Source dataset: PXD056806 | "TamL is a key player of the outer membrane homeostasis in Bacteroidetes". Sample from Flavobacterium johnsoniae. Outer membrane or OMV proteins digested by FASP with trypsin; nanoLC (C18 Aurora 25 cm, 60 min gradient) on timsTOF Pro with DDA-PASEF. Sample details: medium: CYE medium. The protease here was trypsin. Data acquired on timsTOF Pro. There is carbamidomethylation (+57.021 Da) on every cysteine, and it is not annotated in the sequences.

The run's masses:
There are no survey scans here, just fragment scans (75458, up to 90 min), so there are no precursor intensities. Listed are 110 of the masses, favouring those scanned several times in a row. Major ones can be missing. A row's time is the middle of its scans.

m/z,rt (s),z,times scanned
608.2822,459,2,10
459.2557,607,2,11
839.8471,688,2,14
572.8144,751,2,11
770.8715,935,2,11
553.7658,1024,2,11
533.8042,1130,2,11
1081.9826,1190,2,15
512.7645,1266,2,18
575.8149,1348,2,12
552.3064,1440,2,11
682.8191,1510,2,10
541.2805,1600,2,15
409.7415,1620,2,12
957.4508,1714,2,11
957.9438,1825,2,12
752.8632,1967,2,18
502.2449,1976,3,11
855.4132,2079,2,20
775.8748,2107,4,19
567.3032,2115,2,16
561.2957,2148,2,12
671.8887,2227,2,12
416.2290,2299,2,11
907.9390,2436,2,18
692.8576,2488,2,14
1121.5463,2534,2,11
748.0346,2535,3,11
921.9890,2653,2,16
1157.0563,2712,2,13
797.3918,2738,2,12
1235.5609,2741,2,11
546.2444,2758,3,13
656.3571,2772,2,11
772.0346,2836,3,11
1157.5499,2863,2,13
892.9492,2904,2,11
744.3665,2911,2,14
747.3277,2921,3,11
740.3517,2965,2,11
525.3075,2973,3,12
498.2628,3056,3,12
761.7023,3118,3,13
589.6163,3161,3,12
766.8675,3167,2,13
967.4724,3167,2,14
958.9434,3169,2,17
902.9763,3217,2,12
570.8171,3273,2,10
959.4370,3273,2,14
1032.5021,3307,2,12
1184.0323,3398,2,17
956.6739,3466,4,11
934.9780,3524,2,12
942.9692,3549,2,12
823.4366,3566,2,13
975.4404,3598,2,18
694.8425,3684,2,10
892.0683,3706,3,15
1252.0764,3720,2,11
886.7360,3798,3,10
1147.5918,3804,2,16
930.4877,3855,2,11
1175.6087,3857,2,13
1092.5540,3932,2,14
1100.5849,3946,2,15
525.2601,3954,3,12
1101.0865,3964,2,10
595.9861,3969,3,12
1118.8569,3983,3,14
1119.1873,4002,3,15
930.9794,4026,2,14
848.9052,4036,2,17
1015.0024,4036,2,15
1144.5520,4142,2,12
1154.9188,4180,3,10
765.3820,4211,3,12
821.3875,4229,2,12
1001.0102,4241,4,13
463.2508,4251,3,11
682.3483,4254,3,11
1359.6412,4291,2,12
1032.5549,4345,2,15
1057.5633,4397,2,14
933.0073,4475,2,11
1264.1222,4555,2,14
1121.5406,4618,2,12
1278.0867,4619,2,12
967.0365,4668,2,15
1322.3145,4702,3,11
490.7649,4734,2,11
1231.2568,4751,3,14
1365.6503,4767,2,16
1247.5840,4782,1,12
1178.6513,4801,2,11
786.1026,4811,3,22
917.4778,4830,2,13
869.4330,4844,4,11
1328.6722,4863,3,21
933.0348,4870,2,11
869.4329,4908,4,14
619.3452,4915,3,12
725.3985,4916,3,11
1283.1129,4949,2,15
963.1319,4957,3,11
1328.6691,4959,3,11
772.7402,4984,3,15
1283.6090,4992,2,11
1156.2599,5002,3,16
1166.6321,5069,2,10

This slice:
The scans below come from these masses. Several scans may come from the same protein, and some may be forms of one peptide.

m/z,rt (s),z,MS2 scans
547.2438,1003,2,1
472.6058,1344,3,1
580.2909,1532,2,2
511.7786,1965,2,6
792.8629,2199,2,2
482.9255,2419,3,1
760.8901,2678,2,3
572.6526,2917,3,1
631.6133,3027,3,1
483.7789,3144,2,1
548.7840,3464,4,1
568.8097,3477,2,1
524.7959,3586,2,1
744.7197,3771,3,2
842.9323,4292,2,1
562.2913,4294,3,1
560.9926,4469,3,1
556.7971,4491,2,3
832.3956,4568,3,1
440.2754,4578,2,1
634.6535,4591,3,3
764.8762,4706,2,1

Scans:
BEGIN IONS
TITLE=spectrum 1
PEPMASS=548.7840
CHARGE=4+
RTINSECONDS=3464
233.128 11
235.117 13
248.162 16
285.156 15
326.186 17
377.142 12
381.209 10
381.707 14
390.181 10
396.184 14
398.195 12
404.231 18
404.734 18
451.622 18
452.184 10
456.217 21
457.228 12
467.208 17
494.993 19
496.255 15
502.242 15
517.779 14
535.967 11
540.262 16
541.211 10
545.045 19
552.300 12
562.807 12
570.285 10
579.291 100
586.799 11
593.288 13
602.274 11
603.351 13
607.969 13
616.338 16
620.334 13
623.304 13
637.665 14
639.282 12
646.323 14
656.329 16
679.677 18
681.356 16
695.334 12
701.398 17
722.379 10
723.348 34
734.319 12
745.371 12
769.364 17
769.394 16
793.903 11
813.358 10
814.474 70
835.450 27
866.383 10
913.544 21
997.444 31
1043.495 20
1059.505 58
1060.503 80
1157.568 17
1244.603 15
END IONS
Interpreted peaks:
248.162  y2 +TK
769.364  y7
1060.503  y10 +PGH
1157.568  y11 +P
579.291  y11^2+
1244.603  y12 +S
646.323  y18^3+
722.379  b7
835.450  b8 +I
1043.495  y10-NH3
570.285  y11-H2O^2+
467.208  internal-PHTM
ID: GVVPHTMILSPPGHTAFSDTK (confidence 0.90)
Source protein: Glutamate synthase domain-containing protein 2 (SAMN05444388_105155, A0A1M5NX10)

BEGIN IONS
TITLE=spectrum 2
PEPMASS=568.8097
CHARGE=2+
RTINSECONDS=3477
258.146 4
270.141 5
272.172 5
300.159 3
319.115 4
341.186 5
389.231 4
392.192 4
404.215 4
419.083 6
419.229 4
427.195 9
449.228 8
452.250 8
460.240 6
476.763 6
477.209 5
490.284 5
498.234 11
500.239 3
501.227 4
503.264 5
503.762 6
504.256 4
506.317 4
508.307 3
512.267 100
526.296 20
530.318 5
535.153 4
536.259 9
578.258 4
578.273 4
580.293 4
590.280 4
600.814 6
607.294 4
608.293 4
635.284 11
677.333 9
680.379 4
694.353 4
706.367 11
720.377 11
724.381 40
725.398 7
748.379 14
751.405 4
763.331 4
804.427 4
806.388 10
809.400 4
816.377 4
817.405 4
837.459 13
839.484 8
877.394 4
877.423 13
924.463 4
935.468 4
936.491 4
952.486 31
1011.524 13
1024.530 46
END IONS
Interpreted peaks: none
ID: none found

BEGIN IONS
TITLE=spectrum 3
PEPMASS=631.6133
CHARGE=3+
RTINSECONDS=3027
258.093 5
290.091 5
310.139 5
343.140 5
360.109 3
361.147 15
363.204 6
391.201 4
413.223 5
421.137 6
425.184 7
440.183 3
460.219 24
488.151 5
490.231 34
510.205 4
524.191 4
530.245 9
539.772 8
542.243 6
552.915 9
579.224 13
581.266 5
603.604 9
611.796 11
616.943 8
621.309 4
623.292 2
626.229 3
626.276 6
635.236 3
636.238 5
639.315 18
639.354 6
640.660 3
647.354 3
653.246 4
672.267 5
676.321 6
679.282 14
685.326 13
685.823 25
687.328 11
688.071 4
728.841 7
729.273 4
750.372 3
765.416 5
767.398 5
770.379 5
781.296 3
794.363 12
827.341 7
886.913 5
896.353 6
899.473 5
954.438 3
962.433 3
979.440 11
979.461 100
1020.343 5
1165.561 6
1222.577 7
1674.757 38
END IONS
Interpreted peaks:
413.223  y3 +THR
639.315  y5 +PE
979.461  y8 +PDQ
490.231  y8^2+
539.772  y9^2+ +V
1165.561  y10 +S
1222.577  y11 +G
611.796  y11^2+
685.326  y12^2+ +F
728.841  y13^2+ +S
794.363  y14^2+ +M
1674.757  y15 +S
524.191  b5
621.309  y5-H2O
962.433  y8-NH3
676.321  y12-H2O^2+
653.246  b6-H2O
896.353  b9-H2O
ID: SMSMSFGSVPDQPETHR (confidence 0.99)
Source protein: Divalent anion:Na+ symporter, DASS family (SAMN05444388_10385, A0A1M5KI10)

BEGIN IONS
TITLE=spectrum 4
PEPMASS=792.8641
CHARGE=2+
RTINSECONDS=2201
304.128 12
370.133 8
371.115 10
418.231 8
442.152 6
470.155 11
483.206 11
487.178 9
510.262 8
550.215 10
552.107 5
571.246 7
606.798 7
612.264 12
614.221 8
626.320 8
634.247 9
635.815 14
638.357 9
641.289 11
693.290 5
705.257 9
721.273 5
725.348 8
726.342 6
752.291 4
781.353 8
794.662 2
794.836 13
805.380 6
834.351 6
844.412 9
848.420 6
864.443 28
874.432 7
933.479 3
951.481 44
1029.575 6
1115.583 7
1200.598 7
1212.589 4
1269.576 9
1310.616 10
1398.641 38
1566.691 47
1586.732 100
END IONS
Interpreted peaks:
510.262  y4
638.357  y5 +K
864.443  y7 +PE
951.481  y8 +S
1212.589  y10 +NF
606.798  y10^2+
1398.641  y12 +EG
487.178  b5
634.247  b6 +F
721.273  b7 +S
933.479  y8-H2O
726.342  y13-H2O^2+
470.155  b5-NH3
ID: DAEGNFSPEKFSEK (confidence 0.99)
Source protein: Glutamate synthase domain-containing protein 2 (SAMN05444388_105155, A0A1M5NX10)

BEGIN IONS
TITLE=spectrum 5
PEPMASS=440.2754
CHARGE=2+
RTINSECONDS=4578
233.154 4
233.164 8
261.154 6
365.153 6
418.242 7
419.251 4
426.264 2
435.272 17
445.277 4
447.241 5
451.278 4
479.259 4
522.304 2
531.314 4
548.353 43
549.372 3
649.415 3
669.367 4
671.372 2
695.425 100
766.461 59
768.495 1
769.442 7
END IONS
Interpreted peaks:
435.272  y3 +FIR
548.353  y4 +L
695.425  y5 +F
766.461  y6 +A
445.277  b4
418.242  y3-NH3
ID: IAFLFIR (confidence 0.99)
Source protein: Divalent anion:Na+ symporter, DASS family (SAMN05444388_10385, A0A1M5KI10)

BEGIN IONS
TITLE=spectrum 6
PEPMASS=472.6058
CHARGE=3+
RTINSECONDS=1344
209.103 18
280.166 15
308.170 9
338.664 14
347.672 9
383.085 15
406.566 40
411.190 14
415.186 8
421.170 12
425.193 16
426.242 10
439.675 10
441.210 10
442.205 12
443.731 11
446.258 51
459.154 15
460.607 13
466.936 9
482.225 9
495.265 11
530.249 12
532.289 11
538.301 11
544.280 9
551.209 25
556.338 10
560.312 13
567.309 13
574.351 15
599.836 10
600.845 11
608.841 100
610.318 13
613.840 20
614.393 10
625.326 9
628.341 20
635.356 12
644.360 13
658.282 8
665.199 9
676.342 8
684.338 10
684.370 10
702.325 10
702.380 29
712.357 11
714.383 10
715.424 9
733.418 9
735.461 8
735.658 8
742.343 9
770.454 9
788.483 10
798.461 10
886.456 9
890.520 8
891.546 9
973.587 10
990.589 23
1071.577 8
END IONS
Interpreted peaks:
446.258  y4
574.351  y5 +K
788.483  y7 +TI
990.589  y9 +TT
560.312  y10^2+ +E
608.841  y11^2+ +P
644.360  y12^2+ +A
426.242  b4
628.341  b6 +TT
599.836  b11^2+
635.356  b12^2+ +A
556.338  y5-H2O
280.166  b3-NH3
610.318  b6-H2O
712.357  b7-NH3
466.936  precursor-NH3^3+
ID: KAPETTTIKDLAK (confidence 0.99)
Source protein: Candidate beta-D-/alpha-L glycosyltransferase Glycosyltransferase family 2 (Fjoh_0318, A5FN69)

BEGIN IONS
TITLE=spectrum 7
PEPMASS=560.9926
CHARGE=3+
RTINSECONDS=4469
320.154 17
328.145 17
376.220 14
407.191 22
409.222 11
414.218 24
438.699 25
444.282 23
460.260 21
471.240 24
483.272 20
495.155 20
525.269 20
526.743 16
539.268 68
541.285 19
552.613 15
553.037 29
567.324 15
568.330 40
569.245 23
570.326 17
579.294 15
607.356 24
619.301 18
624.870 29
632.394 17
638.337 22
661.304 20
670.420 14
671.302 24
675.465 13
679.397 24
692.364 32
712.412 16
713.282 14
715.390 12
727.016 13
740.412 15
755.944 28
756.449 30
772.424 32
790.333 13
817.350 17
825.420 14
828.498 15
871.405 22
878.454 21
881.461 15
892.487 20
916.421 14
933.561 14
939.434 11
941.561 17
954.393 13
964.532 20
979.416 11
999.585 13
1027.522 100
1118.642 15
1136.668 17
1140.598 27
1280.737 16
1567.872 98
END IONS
Interpreted peaks:
828.498  y8
941.561  y9 +L
568.330  y11^2+ +HG
624.870  y12^2+ +L
755.944  y14^2+ +VY
1567.872  y15 +G
740.412  b7
1140.598  b11
1118.642  y11-NH3
712.412  a7
756.449  y14^2+ isotope
ID: LGVYLHGLTADLALPK (confidence 0.90)
Source protein: ADP-dependent (S)-NAD(P)H-hydrate dehydratase (nnrD, A5FGT0)

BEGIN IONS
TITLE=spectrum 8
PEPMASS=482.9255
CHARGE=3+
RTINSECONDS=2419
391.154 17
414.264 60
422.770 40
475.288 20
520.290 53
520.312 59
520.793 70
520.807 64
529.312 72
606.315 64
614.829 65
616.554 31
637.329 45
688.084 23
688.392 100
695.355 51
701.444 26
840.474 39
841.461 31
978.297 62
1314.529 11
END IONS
Interpreted peaks:
422.770  y6^2+
614.829  y10^2+
391.154  b4
520.290  y8-NH3^2+
606.315  y10-NH3^2+
ID: AFGDPDRFPLRR (confidence 0.90)
Source protein: NUDIX hydrolase (BKM63_05080, A0A1J7CCP8)

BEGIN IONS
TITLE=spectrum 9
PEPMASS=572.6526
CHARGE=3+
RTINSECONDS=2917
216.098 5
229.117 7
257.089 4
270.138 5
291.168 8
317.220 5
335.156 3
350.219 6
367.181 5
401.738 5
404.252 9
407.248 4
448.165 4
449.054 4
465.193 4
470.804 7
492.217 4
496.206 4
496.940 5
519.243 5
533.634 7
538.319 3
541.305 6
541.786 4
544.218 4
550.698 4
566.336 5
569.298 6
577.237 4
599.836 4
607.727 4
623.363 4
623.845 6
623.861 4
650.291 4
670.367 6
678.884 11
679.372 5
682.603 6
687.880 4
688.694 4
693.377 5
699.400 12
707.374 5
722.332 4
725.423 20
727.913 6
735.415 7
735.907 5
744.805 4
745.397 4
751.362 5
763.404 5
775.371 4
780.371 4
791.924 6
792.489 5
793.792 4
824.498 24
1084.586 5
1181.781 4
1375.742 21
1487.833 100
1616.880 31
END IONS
Interpreted peaks:
291.168  y3 +SGK
404.252  y4 +I
541.305  y5 +H
725.423  y7 +IA
824.498  y8 +V
566.336  y11^2+ +GHI
623.363  y12^2+ +N
687.880  y13^2+ +E
1487.833  y14 +L
1616.880  y15 +E
229.117  b2 +VE
678.884  y13-H2O^2+
679.372  y13-NH3^2+
735.415  y14-H2O^2+
735.907  y14-NH3^2+
350.219  internal-HIV
623.861  y12^2+ isotope
ID: VELENGHIVIAHISGK (confidence 0.99)
Source protein: Translation initiation factor IF-1 (infA, A5FN00)

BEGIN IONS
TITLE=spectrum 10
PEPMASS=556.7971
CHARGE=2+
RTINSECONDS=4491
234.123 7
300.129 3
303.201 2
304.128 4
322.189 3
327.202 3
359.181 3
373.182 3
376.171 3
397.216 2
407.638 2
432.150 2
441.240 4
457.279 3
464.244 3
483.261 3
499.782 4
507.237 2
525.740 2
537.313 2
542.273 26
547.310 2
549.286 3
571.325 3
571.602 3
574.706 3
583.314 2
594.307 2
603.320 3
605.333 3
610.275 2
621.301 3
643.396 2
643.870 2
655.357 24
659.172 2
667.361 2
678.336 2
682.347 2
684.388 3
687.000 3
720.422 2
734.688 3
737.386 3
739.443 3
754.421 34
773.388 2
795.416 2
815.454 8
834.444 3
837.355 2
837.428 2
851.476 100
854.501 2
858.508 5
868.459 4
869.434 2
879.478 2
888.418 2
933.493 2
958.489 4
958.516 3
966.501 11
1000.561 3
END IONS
Interpreted peaks:
322.189  y2 +FR
542.273  y4 +GY
655.357  y5 +L
754.421  y6 +V
851.476  y7 +P
499.782  y8^2+ +F
571.325  b5
737.386  y6-NH3
834.444  y7-NH3
773.388  b7-H2O
234.123  a2
457.279  internal-FPVL
ID: NFPVLGYFR (confidence 0.99)
Source protein: Glutamate synthase domain-containing protein 2 (SAMN05444388_105155, A0A1M5NX10)

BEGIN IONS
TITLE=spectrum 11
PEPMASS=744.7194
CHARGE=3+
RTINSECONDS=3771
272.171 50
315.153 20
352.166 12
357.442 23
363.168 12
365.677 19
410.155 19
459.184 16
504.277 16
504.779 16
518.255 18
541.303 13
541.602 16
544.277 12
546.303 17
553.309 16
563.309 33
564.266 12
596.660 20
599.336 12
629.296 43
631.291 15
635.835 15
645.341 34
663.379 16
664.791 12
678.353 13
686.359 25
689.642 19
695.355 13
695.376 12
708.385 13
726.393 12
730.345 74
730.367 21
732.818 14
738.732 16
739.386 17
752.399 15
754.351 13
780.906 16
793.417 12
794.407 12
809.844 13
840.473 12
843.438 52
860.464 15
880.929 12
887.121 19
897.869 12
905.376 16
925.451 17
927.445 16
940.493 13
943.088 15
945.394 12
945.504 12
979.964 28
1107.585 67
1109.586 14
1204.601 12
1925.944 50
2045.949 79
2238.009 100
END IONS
Interpreted peaks:
272.171  y2 +PR
629.296  y5 +QND
315.153  y5^2+
730.345  y6 +T
365.677  y6^2+
843.438  y7 +L
726.393  b6
563.309  b10^2+
695.355  b12^2+ +YT
927.445  y8-NH3
708.385  b6-H2O
504.277  b9-NH3^2+
1107.585  b10-H2O
635.835  b11-H2O^2+
686.359  b12-H2O^2+
793.417  b14-H2O^2+
459.184  internal-TQND
504.779  b9-NH3^2+ isotope
ID: QIVHTFLGQTYTLTQNDPR (confidence 0.90)
Source protein: RagB/SusD domain protein (Fjoh_4672, A5FAV5)

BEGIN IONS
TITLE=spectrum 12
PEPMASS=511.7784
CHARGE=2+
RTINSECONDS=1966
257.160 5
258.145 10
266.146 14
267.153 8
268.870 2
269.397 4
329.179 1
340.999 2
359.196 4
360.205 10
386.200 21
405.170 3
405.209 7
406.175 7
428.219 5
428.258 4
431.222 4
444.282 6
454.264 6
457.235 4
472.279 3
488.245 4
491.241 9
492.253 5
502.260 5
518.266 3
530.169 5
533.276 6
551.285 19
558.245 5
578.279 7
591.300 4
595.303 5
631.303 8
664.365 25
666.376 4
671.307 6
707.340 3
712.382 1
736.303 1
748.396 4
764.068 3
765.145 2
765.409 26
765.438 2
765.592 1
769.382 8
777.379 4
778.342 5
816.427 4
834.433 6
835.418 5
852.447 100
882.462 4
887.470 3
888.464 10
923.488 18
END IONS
Interpreted peaks: none
ID: not identified

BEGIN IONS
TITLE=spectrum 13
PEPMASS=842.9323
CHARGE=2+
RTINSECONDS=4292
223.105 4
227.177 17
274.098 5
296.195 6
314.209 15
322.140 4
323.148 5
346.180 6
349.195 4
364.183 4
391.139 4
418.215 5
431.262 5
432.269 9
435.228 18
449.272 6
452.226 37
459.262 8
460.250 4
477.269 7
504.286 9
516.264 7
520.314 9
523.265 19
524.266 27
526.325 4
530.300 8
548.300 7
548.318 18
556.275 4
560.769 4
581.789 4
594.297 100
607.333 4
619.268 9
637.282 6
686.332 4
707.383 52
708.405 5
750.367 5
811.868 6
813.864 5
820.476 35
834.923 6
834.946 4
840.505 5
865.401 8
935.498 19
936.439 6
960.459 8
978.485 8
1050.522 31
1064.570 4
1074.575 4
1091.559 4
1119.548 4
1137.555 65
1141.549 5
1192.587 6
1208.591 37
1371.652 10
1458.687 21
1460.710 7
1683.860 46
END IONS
Interpreted peaks:
452.226  y3 +YNR
523.265  y4 +A
594.297  y5 +A
707.383  y6 +L
820.476  y7 +L
935.498  y8 +D
1050.522  y9 +D
1137.555  y10 +S
1208.591  y11 +A
1371.652  y12 +Y
686.332  y12^2+
1458.687  y13 +S
227.177  b2 +LL
314.209  b3 +S
477.269  b4 +Y
548.300  b5 +A
750.367  b7 +SD
865.401  b8 +D
978.485  b9 +L
1091.559  b10 +L
1119.548  y10-H2O
560.769  y10-NH3^2+
296.195  b3-H2O
459.262  b4-H2O
530.300  b5-H2O
960.459  b9-H2O
520.314  a5
322.140  internal-SYA
ID: LLSYASDDLLAAYNR (confidence 0.99)
Source protein: RagB/SusD domain protein (Fjoh_4672, A5FAV5)

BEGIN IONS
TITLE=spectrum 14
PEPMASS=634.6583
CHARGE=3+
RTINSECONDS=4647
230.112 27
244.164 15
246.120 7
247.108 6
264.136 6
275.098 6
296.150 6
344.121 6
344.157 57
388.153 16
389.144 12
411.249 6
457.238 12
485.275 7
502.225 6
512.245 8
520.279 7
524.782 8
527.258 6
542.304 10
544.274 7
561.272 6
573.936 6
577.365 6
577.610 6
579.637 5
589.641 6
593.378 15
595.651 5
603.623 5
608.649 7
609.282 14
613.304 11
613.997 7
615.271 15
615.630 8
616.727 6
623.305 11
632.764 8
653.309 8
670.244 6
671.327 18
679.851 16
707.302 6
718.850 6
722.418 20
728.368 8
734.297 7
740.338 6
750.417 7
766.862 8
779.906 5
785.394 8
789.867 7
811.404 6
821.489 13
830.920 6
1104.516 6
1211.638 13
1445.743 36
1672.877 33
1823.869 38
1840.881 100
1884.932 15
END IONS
Interpreted peaks:
244.164  y2 +PK
593.378  y5 +HIV
722.418  y6 +E
821.489  y7 +V
411.249  y7^2+
1211.638  y10 +ENF
679.851  y11^2+ +F
1445.743  y12 +S
779.906  y13^2+ +L
520.279  y13^3+
1672.877  y14 +N
230.112  b2 +TQ
344.157  b3 +N
457.238  b4 +L
544.274  b5 +S
ID: TQNLSFENFVEHIVPK (confidence 0.90)
Source protein: Na+/H+-dicarboxylate symporter (SAMN05444388_10245, A0A1M5ID23)

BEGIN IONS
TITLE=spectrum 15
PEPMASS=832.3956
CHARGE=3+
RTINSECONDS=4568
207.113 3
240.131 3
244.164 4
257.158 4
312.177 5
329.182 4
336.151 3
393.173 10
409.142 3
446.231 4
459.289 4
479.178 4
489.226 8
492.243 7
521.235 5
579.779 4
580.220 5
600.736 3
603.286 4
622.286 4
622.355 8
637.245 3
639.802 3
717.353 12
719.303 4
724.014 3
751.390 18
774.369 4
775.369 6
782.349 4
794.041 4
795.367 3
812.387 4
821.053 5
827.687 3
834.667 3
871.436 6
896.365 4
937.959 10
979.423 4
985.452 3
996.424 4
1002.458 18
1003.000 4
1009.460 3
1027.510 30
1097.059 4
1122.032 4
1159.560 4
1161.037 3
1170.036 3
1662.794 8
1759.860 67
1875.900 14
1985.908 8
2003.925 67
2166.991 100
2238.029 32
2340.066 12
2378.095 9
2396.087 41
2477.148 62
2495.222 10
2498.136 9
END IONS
Interpreted peaks:
244.164  y2 +PK
459.289  y4 +SK
622.355  y5 +Y
751.390  y6 +E
1027.510  y8 +FE
579.779  y9^2+ +M
1662.794  y13
1759.860  y14 +P
937.959  y15^2+ +D
2003.925  y16 +E
1002.458  y16^2+
2166.991  y17 +Y
2238.029  y18 +A
1170.036  y19^2+ +T
2396.087  y20 +G
329.182  b4
492.243  b5 +Y
996.424  b9
871.436  y14-H2O^2+
1985.908  y16-H2O
1161.037  y19-H2O^2+
2378.095  y20-H2O
240.131  b3-H2O
603.286  b6-H2O
393.173  internal-GTAY
479.178  internal-AYED
ID: VGTAYEDPYLDLMFEEYSKPK (confidence 0.99)
Source protein: GCN5-related N-acetyltransferase (Fjoh_5056, A5F9R4)

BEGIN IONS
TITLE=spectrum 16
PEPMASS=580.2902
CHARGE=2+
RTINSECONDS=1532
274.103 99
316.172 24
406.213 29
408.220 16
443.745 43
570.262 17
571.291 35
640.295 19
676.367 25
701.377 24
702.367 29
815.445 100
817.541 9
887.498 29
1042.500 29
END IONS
Interpreted peaks:
406.213  y3 +MQK
815.445  y7
408.220  y7^2+
443.745  y8^2+ +A
274.103  b3 +TGD
570.262  b6 +APQ
701.377  y6-NH3
571.291  precursor-H2O^2+
316.172  internal-IAM
ID: TGDAPQIAMQK (confidence 0.90)
Source protein: Divalent anion:Na+ symporter, DASS family (SAMN05444388_10385, A0A1M5KI10)

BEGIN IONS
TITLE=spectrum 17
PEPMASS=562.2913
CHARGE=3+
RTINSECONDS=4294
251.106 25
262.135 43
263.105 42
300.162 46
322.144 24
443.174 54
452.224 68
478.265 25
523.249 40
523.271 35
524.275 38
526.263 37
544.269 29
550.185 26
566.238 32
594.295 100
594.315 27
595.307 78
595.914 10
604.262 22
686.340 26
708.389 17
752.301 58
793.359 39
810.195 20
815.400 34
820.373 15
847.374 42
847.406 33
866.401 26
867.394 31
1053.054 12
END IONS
Same neutral mass as scan 13, in a different charge state and at about the same time. Recurring here: that scan's y3, y4, y5 and y12^2+.
Interpreted peaks:
452.224  y3 +YNR
523.271  y4 +A
262.135  y4^2+
594.295  y5 +A
686.340  y12^2+
847.374  b8-H2O
ID: LLSYASDDLLAAYNR (confidence 0.90)
Source protein: RagB/SusD domain protein (Fjoh_4672, A5FAV5)

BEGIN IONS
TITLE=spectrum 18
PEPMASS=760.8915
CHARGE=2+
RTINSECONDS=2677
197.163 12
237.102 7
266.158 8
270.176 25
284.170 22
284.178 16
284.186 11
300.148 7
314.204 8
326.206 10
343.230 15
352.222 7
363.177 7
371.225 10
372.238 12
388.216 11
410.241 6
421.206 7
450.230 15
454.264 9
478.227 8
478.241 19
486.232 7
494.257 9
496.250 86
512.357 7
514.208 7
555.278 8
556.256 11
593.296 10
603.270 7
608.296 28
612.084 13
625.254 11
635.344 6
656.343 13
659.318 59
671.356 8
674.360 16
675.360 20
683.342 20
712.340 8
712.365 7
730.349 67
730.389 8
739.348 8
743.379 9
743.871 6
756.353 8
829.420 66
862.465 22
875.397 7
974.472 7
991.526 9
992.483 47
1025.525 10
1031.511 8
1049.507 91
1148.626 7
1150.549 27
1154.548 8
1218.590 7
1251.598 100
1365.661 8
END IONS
Interpreted peaks:
284.170  y2 +HK
496.250  y4 +PD
659.318  y5 +Y
730.349  y6 +A
829.420  y7 +V
992.483  y8 +Y
1049.507  y9 +G
1150.549  y10 +T
1251.598  y11 +T
371.225  b4
862.465  b9
1025.525  b10 +Y
266.158  y2-H2O
478.241  y4-H2O
712.340  y6-H2O
974.472  y8-H2O
454.264  b5-H2O
314.204  internal-VLT
421.206  internal-TGYV
ID: GVLTTGYVAYPDHK (confidence 0.99)
Source protein: RagB/SusD domain protein (Fjoh_4672, A5FAV5)

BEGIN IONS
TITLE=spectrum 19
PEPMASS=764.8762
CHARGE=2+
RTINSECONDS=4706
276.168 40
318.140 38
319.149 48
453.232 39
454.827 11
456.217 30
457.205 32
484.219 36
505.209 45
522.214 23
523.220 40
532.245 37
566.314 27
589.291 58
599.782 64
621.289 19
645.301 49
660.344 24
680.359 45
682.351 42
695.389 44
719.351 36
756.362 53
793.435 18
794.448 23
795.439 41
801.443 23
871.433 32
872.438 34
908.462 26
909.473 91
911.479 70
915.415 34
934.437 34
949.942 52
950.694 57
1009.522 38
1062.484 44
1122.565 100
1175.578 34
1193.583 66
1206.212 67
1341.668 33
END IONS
Interpreted peaks:
453.232  y3 +FMR
566.314  y4 +I
680.359  y5 +N
793.435  y6 +I
908.462  y7 +D
1122.565  y9 +DV
1193.583  y10 +A
522.214  b5
621.289  b6 +V
1175.578  y10-H2O
318.140  b3-H2O
756.362  precursor-NH3^2+
ID: TSFADVDINIFMR (confidence 0.99)
Source protein: Glutamate synthase domain-containing protein 2 (SAMN05444388_105155, A0A1M5NX10)

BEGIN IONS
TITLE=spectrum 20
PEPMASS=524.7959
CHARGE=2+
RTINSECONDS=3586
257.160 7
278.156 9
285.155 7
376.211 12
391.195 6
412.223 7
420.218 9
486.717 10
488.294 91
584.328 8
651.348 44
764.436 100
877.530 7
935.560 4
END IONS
Interpreted peaks:
278.156  y2 +MK
488.294  y4 +PI
651.348  y5 +Y
764.436  y6 +I
877.530  y7 +I
285.155  b4
257.160  a4
ID: GGGIIYPIMK (confidence 0.99)
Source protein: Divalent anion:Na+ symporter, DASS family (SAMN05444388_10385, A0A1M5KI10)

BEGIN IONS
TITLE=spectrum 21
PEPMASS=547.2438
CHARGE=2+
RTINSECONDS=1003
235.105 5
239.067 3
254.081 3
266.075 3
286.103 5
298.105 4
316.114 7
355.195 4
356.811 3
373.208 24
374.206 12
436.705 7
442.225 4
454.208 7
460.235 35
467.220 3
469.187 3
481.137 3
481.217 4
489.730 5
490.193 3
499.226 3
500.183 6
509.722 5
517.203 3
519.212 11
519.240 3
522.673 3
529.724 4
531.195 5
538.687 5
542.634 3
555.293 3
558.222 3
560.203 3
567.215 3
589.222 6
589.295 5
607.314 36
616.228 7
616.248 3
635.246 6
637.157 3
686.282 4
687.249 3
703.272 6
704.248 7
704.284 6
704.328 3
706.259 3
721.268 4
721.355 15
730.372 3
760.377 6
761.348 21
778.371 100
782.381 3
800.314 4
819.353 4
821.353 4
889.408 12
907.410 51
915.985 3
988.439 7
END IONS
Compared with scan 4, the neutral mass is about 491.24 Da lighter. The peaks in common include that scan's b7. Moved by the same mass: scan 4's y7 to 373.208 (y3 here), y8 to 460.235 (y4 here), y10 to 721.355 (y6 here), y12 to 907.410 (y8 here).
Interpreted peaks:
373.208  y3 +PEK
460.235  y4 +S
607.314  y5 +F
721.355  y6 +N
778.371  y7 +G
907.410  y8 +E
454.208  y8^2+
489.730  y9^2+ +A
316.114  b3 +DAE
721.268  b7
355.195  y3-H2O
442.225  y4-H2O
589.295  y5-H2O
704.328  y6-NH3
760.377  y7-H2O
761.348  y7-NH3
889.408  y8-H2O
481.217  y9-NH3^2+
298.105  b3-H2O
616.228  b6-H2O
703.272  b7-H2O
704.248  b7-NH3
800.314  b8-H2O
ID: DAEGNFSPEK (confidence 0.99)
Source protein: Glutamate synthase domain-containing protein 2 (SAMN05444388_105155, A0A1M5NX10)

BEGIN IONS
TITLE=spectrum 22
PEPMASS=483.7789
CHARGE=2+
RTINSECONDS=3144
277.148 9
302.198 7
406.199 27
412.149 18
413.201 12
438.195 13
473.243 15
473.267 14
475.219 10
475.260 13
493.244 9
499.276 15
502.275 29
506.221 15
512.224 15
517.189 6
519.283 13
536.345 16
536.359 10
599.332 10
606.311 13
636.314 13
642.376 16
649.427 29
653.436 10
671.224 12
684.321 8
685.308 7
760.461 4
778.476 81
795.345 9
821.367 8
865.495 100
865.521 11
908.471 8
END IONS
Interpreted peaks:
536.345  y4
649.427  y5 +L
778.476  y6 +E
865.495  y7 +S
760.461  y6-H2O
413.201  b4-H2O
475.260  precursor-NH3^2+
406.199  internal-ELY
519.283  internal-ELYL
ID: TSELYLIK (confidence 0.99)
Source protein: RagB/SusD domain protein (Fjoh_4672, A5FAV5)

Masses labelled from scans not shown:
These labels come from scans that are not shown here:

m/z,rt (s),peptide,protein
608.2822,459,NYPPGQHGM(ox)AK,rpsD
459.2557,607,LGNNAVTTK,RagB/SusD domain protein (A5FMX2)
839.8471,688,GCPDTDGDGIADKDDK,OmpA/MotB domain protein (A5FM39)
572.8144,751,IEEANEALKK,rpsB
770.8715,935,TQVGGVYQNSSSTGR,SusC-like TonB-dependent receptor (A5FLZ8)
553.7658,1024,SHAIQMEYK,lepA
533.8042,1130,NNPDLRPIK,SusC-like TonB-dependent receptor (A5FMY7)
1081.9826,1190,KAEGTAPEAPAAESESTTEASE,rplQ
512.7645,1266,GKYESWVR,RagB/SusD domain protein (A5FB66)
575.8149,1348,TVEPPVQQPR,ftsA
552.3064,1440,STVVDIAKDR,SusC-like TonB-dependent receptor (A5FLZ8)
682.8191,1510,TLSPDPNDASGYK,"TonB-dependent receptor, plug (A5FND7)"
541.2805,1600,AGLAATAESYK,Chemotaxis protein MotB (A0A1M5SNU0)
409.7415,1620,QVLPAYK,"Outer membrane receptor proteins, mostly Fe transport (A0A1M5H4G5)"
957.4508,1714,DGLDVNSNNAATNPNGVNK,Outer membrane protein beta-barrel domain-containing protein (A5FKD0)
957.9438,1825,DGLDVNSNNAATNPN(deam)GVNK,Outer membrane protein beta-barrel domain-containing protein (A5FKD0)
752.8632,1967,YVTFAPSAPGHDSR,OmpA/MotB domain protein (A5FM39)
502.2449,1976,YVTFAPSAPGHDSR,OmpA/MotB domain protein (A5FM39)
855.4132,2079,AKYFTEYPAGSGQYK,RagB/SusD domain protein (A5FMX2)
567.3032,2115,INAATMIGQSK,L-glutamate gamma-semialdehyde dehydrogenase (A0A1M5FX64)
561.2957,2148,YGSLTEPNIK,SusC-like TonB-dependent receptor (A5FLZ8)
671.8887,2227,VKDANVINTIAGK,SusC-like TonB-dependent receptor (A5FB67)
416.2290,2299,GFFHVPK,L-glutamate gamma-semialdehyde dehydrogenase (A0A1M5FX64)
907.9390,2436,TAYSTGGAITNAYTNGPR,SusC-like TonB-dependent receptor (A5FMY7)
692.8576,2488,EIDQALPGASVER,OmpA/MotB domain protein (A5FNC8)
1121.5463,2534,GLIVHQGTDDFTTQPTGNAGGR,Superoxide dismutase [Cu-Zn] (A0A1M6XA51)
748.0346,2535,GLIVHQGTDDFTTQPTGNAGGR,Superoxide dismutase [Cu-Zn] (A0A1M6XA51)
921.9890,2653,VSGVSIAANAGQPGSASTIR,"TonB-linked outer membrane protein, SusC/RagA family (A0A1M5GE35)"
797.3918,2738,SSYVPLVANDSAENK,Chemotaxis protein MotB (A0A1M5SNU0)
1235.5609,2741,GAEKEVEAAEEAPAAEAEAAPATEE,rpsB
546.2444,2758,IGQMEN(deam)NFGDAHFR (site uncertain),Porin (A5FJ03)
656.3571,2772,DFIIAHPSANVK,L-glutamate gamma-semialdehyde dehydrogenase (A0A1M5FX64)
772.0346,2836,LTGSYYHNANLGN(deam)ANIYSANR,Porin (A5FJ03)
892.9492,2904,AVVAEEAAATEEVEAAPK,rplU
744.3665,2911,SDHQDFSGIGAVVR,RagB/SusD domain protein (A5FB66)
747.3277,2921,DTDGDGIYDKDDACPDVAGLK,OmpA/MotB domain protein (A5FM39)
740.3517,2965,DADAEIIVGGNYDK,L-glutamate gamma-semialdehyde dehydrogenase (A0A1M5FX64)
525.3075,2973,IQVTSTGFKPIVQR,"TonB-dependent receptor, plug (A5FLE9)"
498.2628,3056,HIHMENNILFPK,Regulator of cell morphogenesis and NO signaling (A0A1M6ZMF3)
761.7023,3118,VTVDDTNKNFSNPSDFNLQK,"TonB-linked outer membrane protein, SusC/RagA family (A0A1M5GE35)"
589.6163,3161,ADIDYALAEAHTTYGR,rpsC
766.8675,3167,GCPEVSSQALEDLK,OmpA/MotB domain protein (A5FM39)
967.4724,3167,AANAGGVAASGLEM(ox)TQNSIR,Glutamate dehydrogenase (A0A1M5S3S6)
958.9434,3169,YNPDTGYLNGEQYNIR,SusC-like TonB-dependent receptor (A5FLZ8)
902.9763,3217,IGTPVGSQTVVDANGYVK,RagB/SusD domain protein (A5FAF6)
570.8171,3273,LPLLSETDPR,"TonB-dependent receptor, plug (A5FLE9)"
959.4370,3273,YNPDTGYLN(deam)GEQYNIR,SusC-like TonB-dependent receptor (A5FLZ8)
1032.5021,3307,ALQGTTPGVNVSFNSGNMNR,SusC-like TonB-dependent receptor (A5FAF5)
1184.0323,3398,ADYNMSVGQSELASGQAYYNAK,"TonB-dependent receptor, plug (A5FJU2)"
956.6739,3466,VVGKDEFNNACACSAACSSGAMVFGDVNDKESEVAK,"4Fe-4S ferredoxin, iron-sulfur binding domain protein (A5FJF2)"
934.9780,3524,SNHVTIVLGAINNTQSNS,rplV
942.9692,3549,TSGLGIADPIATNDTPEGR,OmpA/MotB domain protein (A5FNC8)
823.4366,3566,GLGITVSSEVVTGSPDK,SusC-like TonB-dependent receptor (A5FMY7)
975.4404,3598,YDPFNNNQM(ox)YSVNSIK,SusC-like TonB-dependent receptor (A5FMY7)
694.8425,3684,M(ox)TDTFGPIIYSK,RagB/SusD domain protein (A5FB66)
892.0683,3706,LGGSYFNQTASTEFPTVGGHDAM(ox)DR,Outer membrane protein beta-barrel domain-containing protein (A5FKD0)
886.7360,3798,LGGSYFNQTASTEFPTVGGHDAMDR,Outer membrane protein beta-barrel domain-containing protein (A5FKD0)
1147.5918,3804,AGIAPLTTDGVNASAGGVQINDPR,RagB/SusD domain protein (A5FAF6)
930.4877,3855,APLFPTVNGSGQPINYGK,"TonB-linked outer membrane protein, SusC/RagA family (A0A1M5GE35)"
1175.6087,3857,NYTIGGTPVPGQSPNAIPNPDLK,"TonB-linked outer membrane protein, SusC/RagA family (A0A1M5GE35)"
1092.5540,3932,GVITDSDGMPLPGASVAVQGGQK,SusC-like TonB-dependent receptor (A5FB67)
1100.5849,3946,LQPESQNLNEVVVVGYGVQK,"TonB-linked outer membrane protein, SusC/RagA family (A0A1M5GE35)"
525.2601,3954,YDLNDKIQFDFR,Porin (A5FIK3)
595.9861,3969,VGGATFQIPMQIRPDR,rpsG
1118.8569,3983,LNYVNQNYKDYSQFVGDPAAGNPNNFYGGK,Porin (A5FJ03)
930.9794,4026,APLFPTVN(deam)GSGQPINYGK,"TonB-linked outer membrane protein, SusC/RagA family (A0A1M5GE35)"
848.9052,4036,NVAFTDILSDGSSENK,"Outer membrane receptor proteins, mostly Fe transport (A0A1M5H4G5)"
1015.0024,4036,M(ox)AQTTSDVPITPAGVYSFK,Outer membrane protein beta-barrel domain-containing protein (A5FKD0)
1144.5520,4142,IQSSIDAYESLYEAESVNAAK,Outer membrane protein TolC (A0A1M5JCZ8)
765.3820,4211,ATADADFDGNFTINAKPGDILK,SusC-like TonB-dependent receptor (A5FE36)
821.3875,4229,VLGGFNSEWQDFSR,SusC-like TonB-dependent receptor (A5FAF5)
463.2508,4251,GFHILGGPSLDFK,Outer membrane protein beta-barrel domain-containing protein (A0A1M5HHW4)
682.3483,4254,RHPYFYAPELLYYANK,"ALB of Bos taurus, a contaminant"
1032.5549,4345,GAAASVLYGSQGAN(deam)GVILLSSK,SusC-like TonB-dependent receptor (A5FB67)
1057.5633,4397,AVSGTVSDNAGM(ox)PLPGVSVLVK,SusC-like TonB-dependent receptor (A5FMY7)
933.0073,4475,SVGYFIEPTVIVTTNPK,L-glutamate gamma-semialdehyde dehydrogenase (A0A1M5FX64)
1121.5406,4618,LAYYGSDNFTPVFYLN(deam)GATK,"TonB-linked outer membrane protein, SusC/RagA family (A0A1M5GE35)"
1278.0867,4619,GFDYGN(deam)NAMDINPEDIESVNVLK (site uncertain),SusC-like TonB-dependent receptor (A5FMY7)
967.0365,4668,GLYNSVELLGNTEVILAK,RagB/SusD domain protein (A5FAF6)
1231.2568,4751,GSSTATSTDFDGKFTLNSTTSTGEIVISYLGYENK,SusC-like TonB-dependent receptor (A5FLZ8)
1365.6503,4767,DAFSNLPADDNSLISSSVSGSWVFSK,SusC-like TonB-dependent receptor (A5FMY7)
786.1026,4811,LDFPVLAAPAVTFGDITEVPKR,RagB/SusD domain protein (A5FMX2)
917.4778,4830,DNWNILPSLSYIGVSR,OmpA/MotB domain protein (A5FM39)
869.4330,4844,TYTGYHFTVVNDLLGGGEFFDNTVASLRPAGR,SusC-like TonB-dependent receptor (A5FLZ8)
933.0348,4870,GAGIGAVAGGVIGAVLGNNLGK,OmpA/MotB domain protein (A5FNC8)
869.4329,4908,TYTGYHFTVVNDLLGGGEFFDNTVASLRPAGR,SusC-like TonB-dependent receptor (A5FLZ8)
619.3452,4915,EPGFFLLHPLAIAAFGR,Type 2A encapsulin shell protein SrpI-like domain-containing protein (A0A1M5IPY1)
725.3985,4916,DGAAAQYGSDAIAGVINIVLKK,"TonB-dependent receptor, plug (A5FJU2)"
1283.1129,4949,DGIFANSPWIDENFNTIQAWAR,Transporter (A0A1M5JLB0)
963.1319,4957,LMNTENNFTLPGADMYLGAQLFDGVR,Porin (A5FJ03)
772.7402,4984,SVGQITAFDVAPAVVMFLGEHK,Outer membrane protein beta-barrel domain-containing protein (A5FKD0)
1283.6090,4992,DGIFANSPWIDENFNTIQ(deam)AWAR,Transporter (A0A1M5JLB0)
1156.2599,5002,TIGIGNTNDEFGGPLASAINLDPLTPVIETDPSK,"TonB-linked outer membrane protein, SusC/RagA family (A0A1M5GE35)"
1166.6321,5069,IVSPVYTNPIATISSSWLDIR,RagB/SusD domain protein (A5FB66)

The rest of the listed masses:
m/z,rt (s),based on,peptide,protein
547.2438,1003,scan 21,DAEGNFSPEK,Glutamate synthase domain-containing protein 2 (A0A1M5NX10)
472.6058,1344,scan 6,KAPETTTIKDLAK,Candidate beta-D-/alpha-L glycosyltransferase Glycosyltransferase family 2 (A5FN69)
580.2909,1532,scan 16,TGDAPQIAMQK,"Divalent anion:Na+ symporter, DASS family (A0A1M5KI10)"
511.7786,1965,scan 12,unknown,-
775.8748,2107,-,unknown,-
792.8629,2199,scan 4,DAEGNFSPEKFSEK,Glutamate synthase domain-containing protein 2 (A0A1M5NX10)
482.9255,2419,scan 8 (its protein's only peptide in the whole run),AFGDPDRFPLRR,NUDIX hydrolase (A0A1J7CCP8) (rests on one peptide)
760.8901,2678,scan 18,GVLTTGYVAYPDHK,RagB/SusD domain protein (A5FAV5)
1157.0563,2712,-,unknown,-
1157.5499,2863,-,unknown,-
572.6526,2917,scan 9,VELENGHIVIAHISGK,infA
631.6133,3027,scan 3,SMSMSFGSVPDQPETHR,"Divalent anion:Na+ symporter, DASS family (A0A1M5KI10)"
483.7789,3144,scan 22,TSELYLIK,RagB/SusD domain protein (A5FAV5)
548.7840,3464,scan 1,GVVPHTMILSPPGHTAFSDTK,Glutamate synthase domain-containing protein 2 (A0A1M5NX10)
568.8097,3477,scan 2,unknown,-
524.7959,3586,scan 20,GGGIIYPIMK,"Divalent anion:Na+ symporter, DASS family (A0A1M5KI10)"
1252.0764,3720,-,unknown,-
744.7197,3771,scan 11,QIVHTFLGQTYTLTQNDPR,RagB/SusD domain protein (A5FAV5)
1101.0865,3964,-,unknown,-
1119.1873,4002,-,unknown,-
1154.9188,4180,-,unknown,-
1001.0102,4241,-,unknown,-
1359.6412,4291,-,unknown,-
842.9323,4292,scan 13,LLSYASDDLLAAYNR,RagB/SusD domain protein (A5FAV5)
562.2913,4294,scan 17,LLSYASDDLLAAYNR,RagB/SusD domain protein (A5FAV5)
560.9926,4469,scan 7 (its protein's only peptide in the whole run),LGVYLHGLTADLALPK,nnrD (rests on one peptide)
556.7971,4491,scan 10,NFPVLGYFR,Glutamate synthase domain-containing protein 2 (A0A1M5NX10)
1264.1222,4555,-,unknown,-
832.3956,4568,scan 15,VGTAYEDPYLDLMFEEYSKPK,GCN5-related N-acetyltransferase (A5F9R4)
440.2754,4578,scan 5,IAFLFIR,"Divalent anion:Na+ symporter, DASS family (A0A1M5KI10)"
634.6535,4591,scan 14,TQNLSFENFVEHIVPK,Na+/H+-dicarboxylate symporter (A0A1M5ID23)
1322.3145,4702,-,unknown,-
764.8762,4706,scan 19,TSFADVDINIFMR,Glutamate synthase domain-containing protein 2 (A0A1M5NX10)
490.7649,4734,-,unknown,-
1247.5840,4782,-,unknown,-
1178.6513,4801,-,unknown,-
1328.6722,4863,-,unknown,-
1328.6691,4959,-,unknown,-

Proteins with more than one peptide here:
- Scans 1, 4, 10, 19 and 21: 5 peptides of Glutamate synthase domain-containing protein 2 (SAMN05444388_105155, A0A1M5NX10). These scans cover residues 54-62, 213-226, 265-285 and 469-481 of its 504 residues.
- Scans 3, 5, 16 and 20: 4 peptides of Divalent anion:Na+ symporter, DASS family (SAMN05444388_10385, A0A1M5KI10). These scans cover residues 113-119, 150-176 and 253-263 of its 476 residues.
- Scans 11, 13, 17, 18 and 22: 4 peptides of RagB/SusD domain protein (Fjoh_4672, A5FAV5). These scans cover residues 42-55, 278-292, 325-332 and 406-424 of its 440 residues.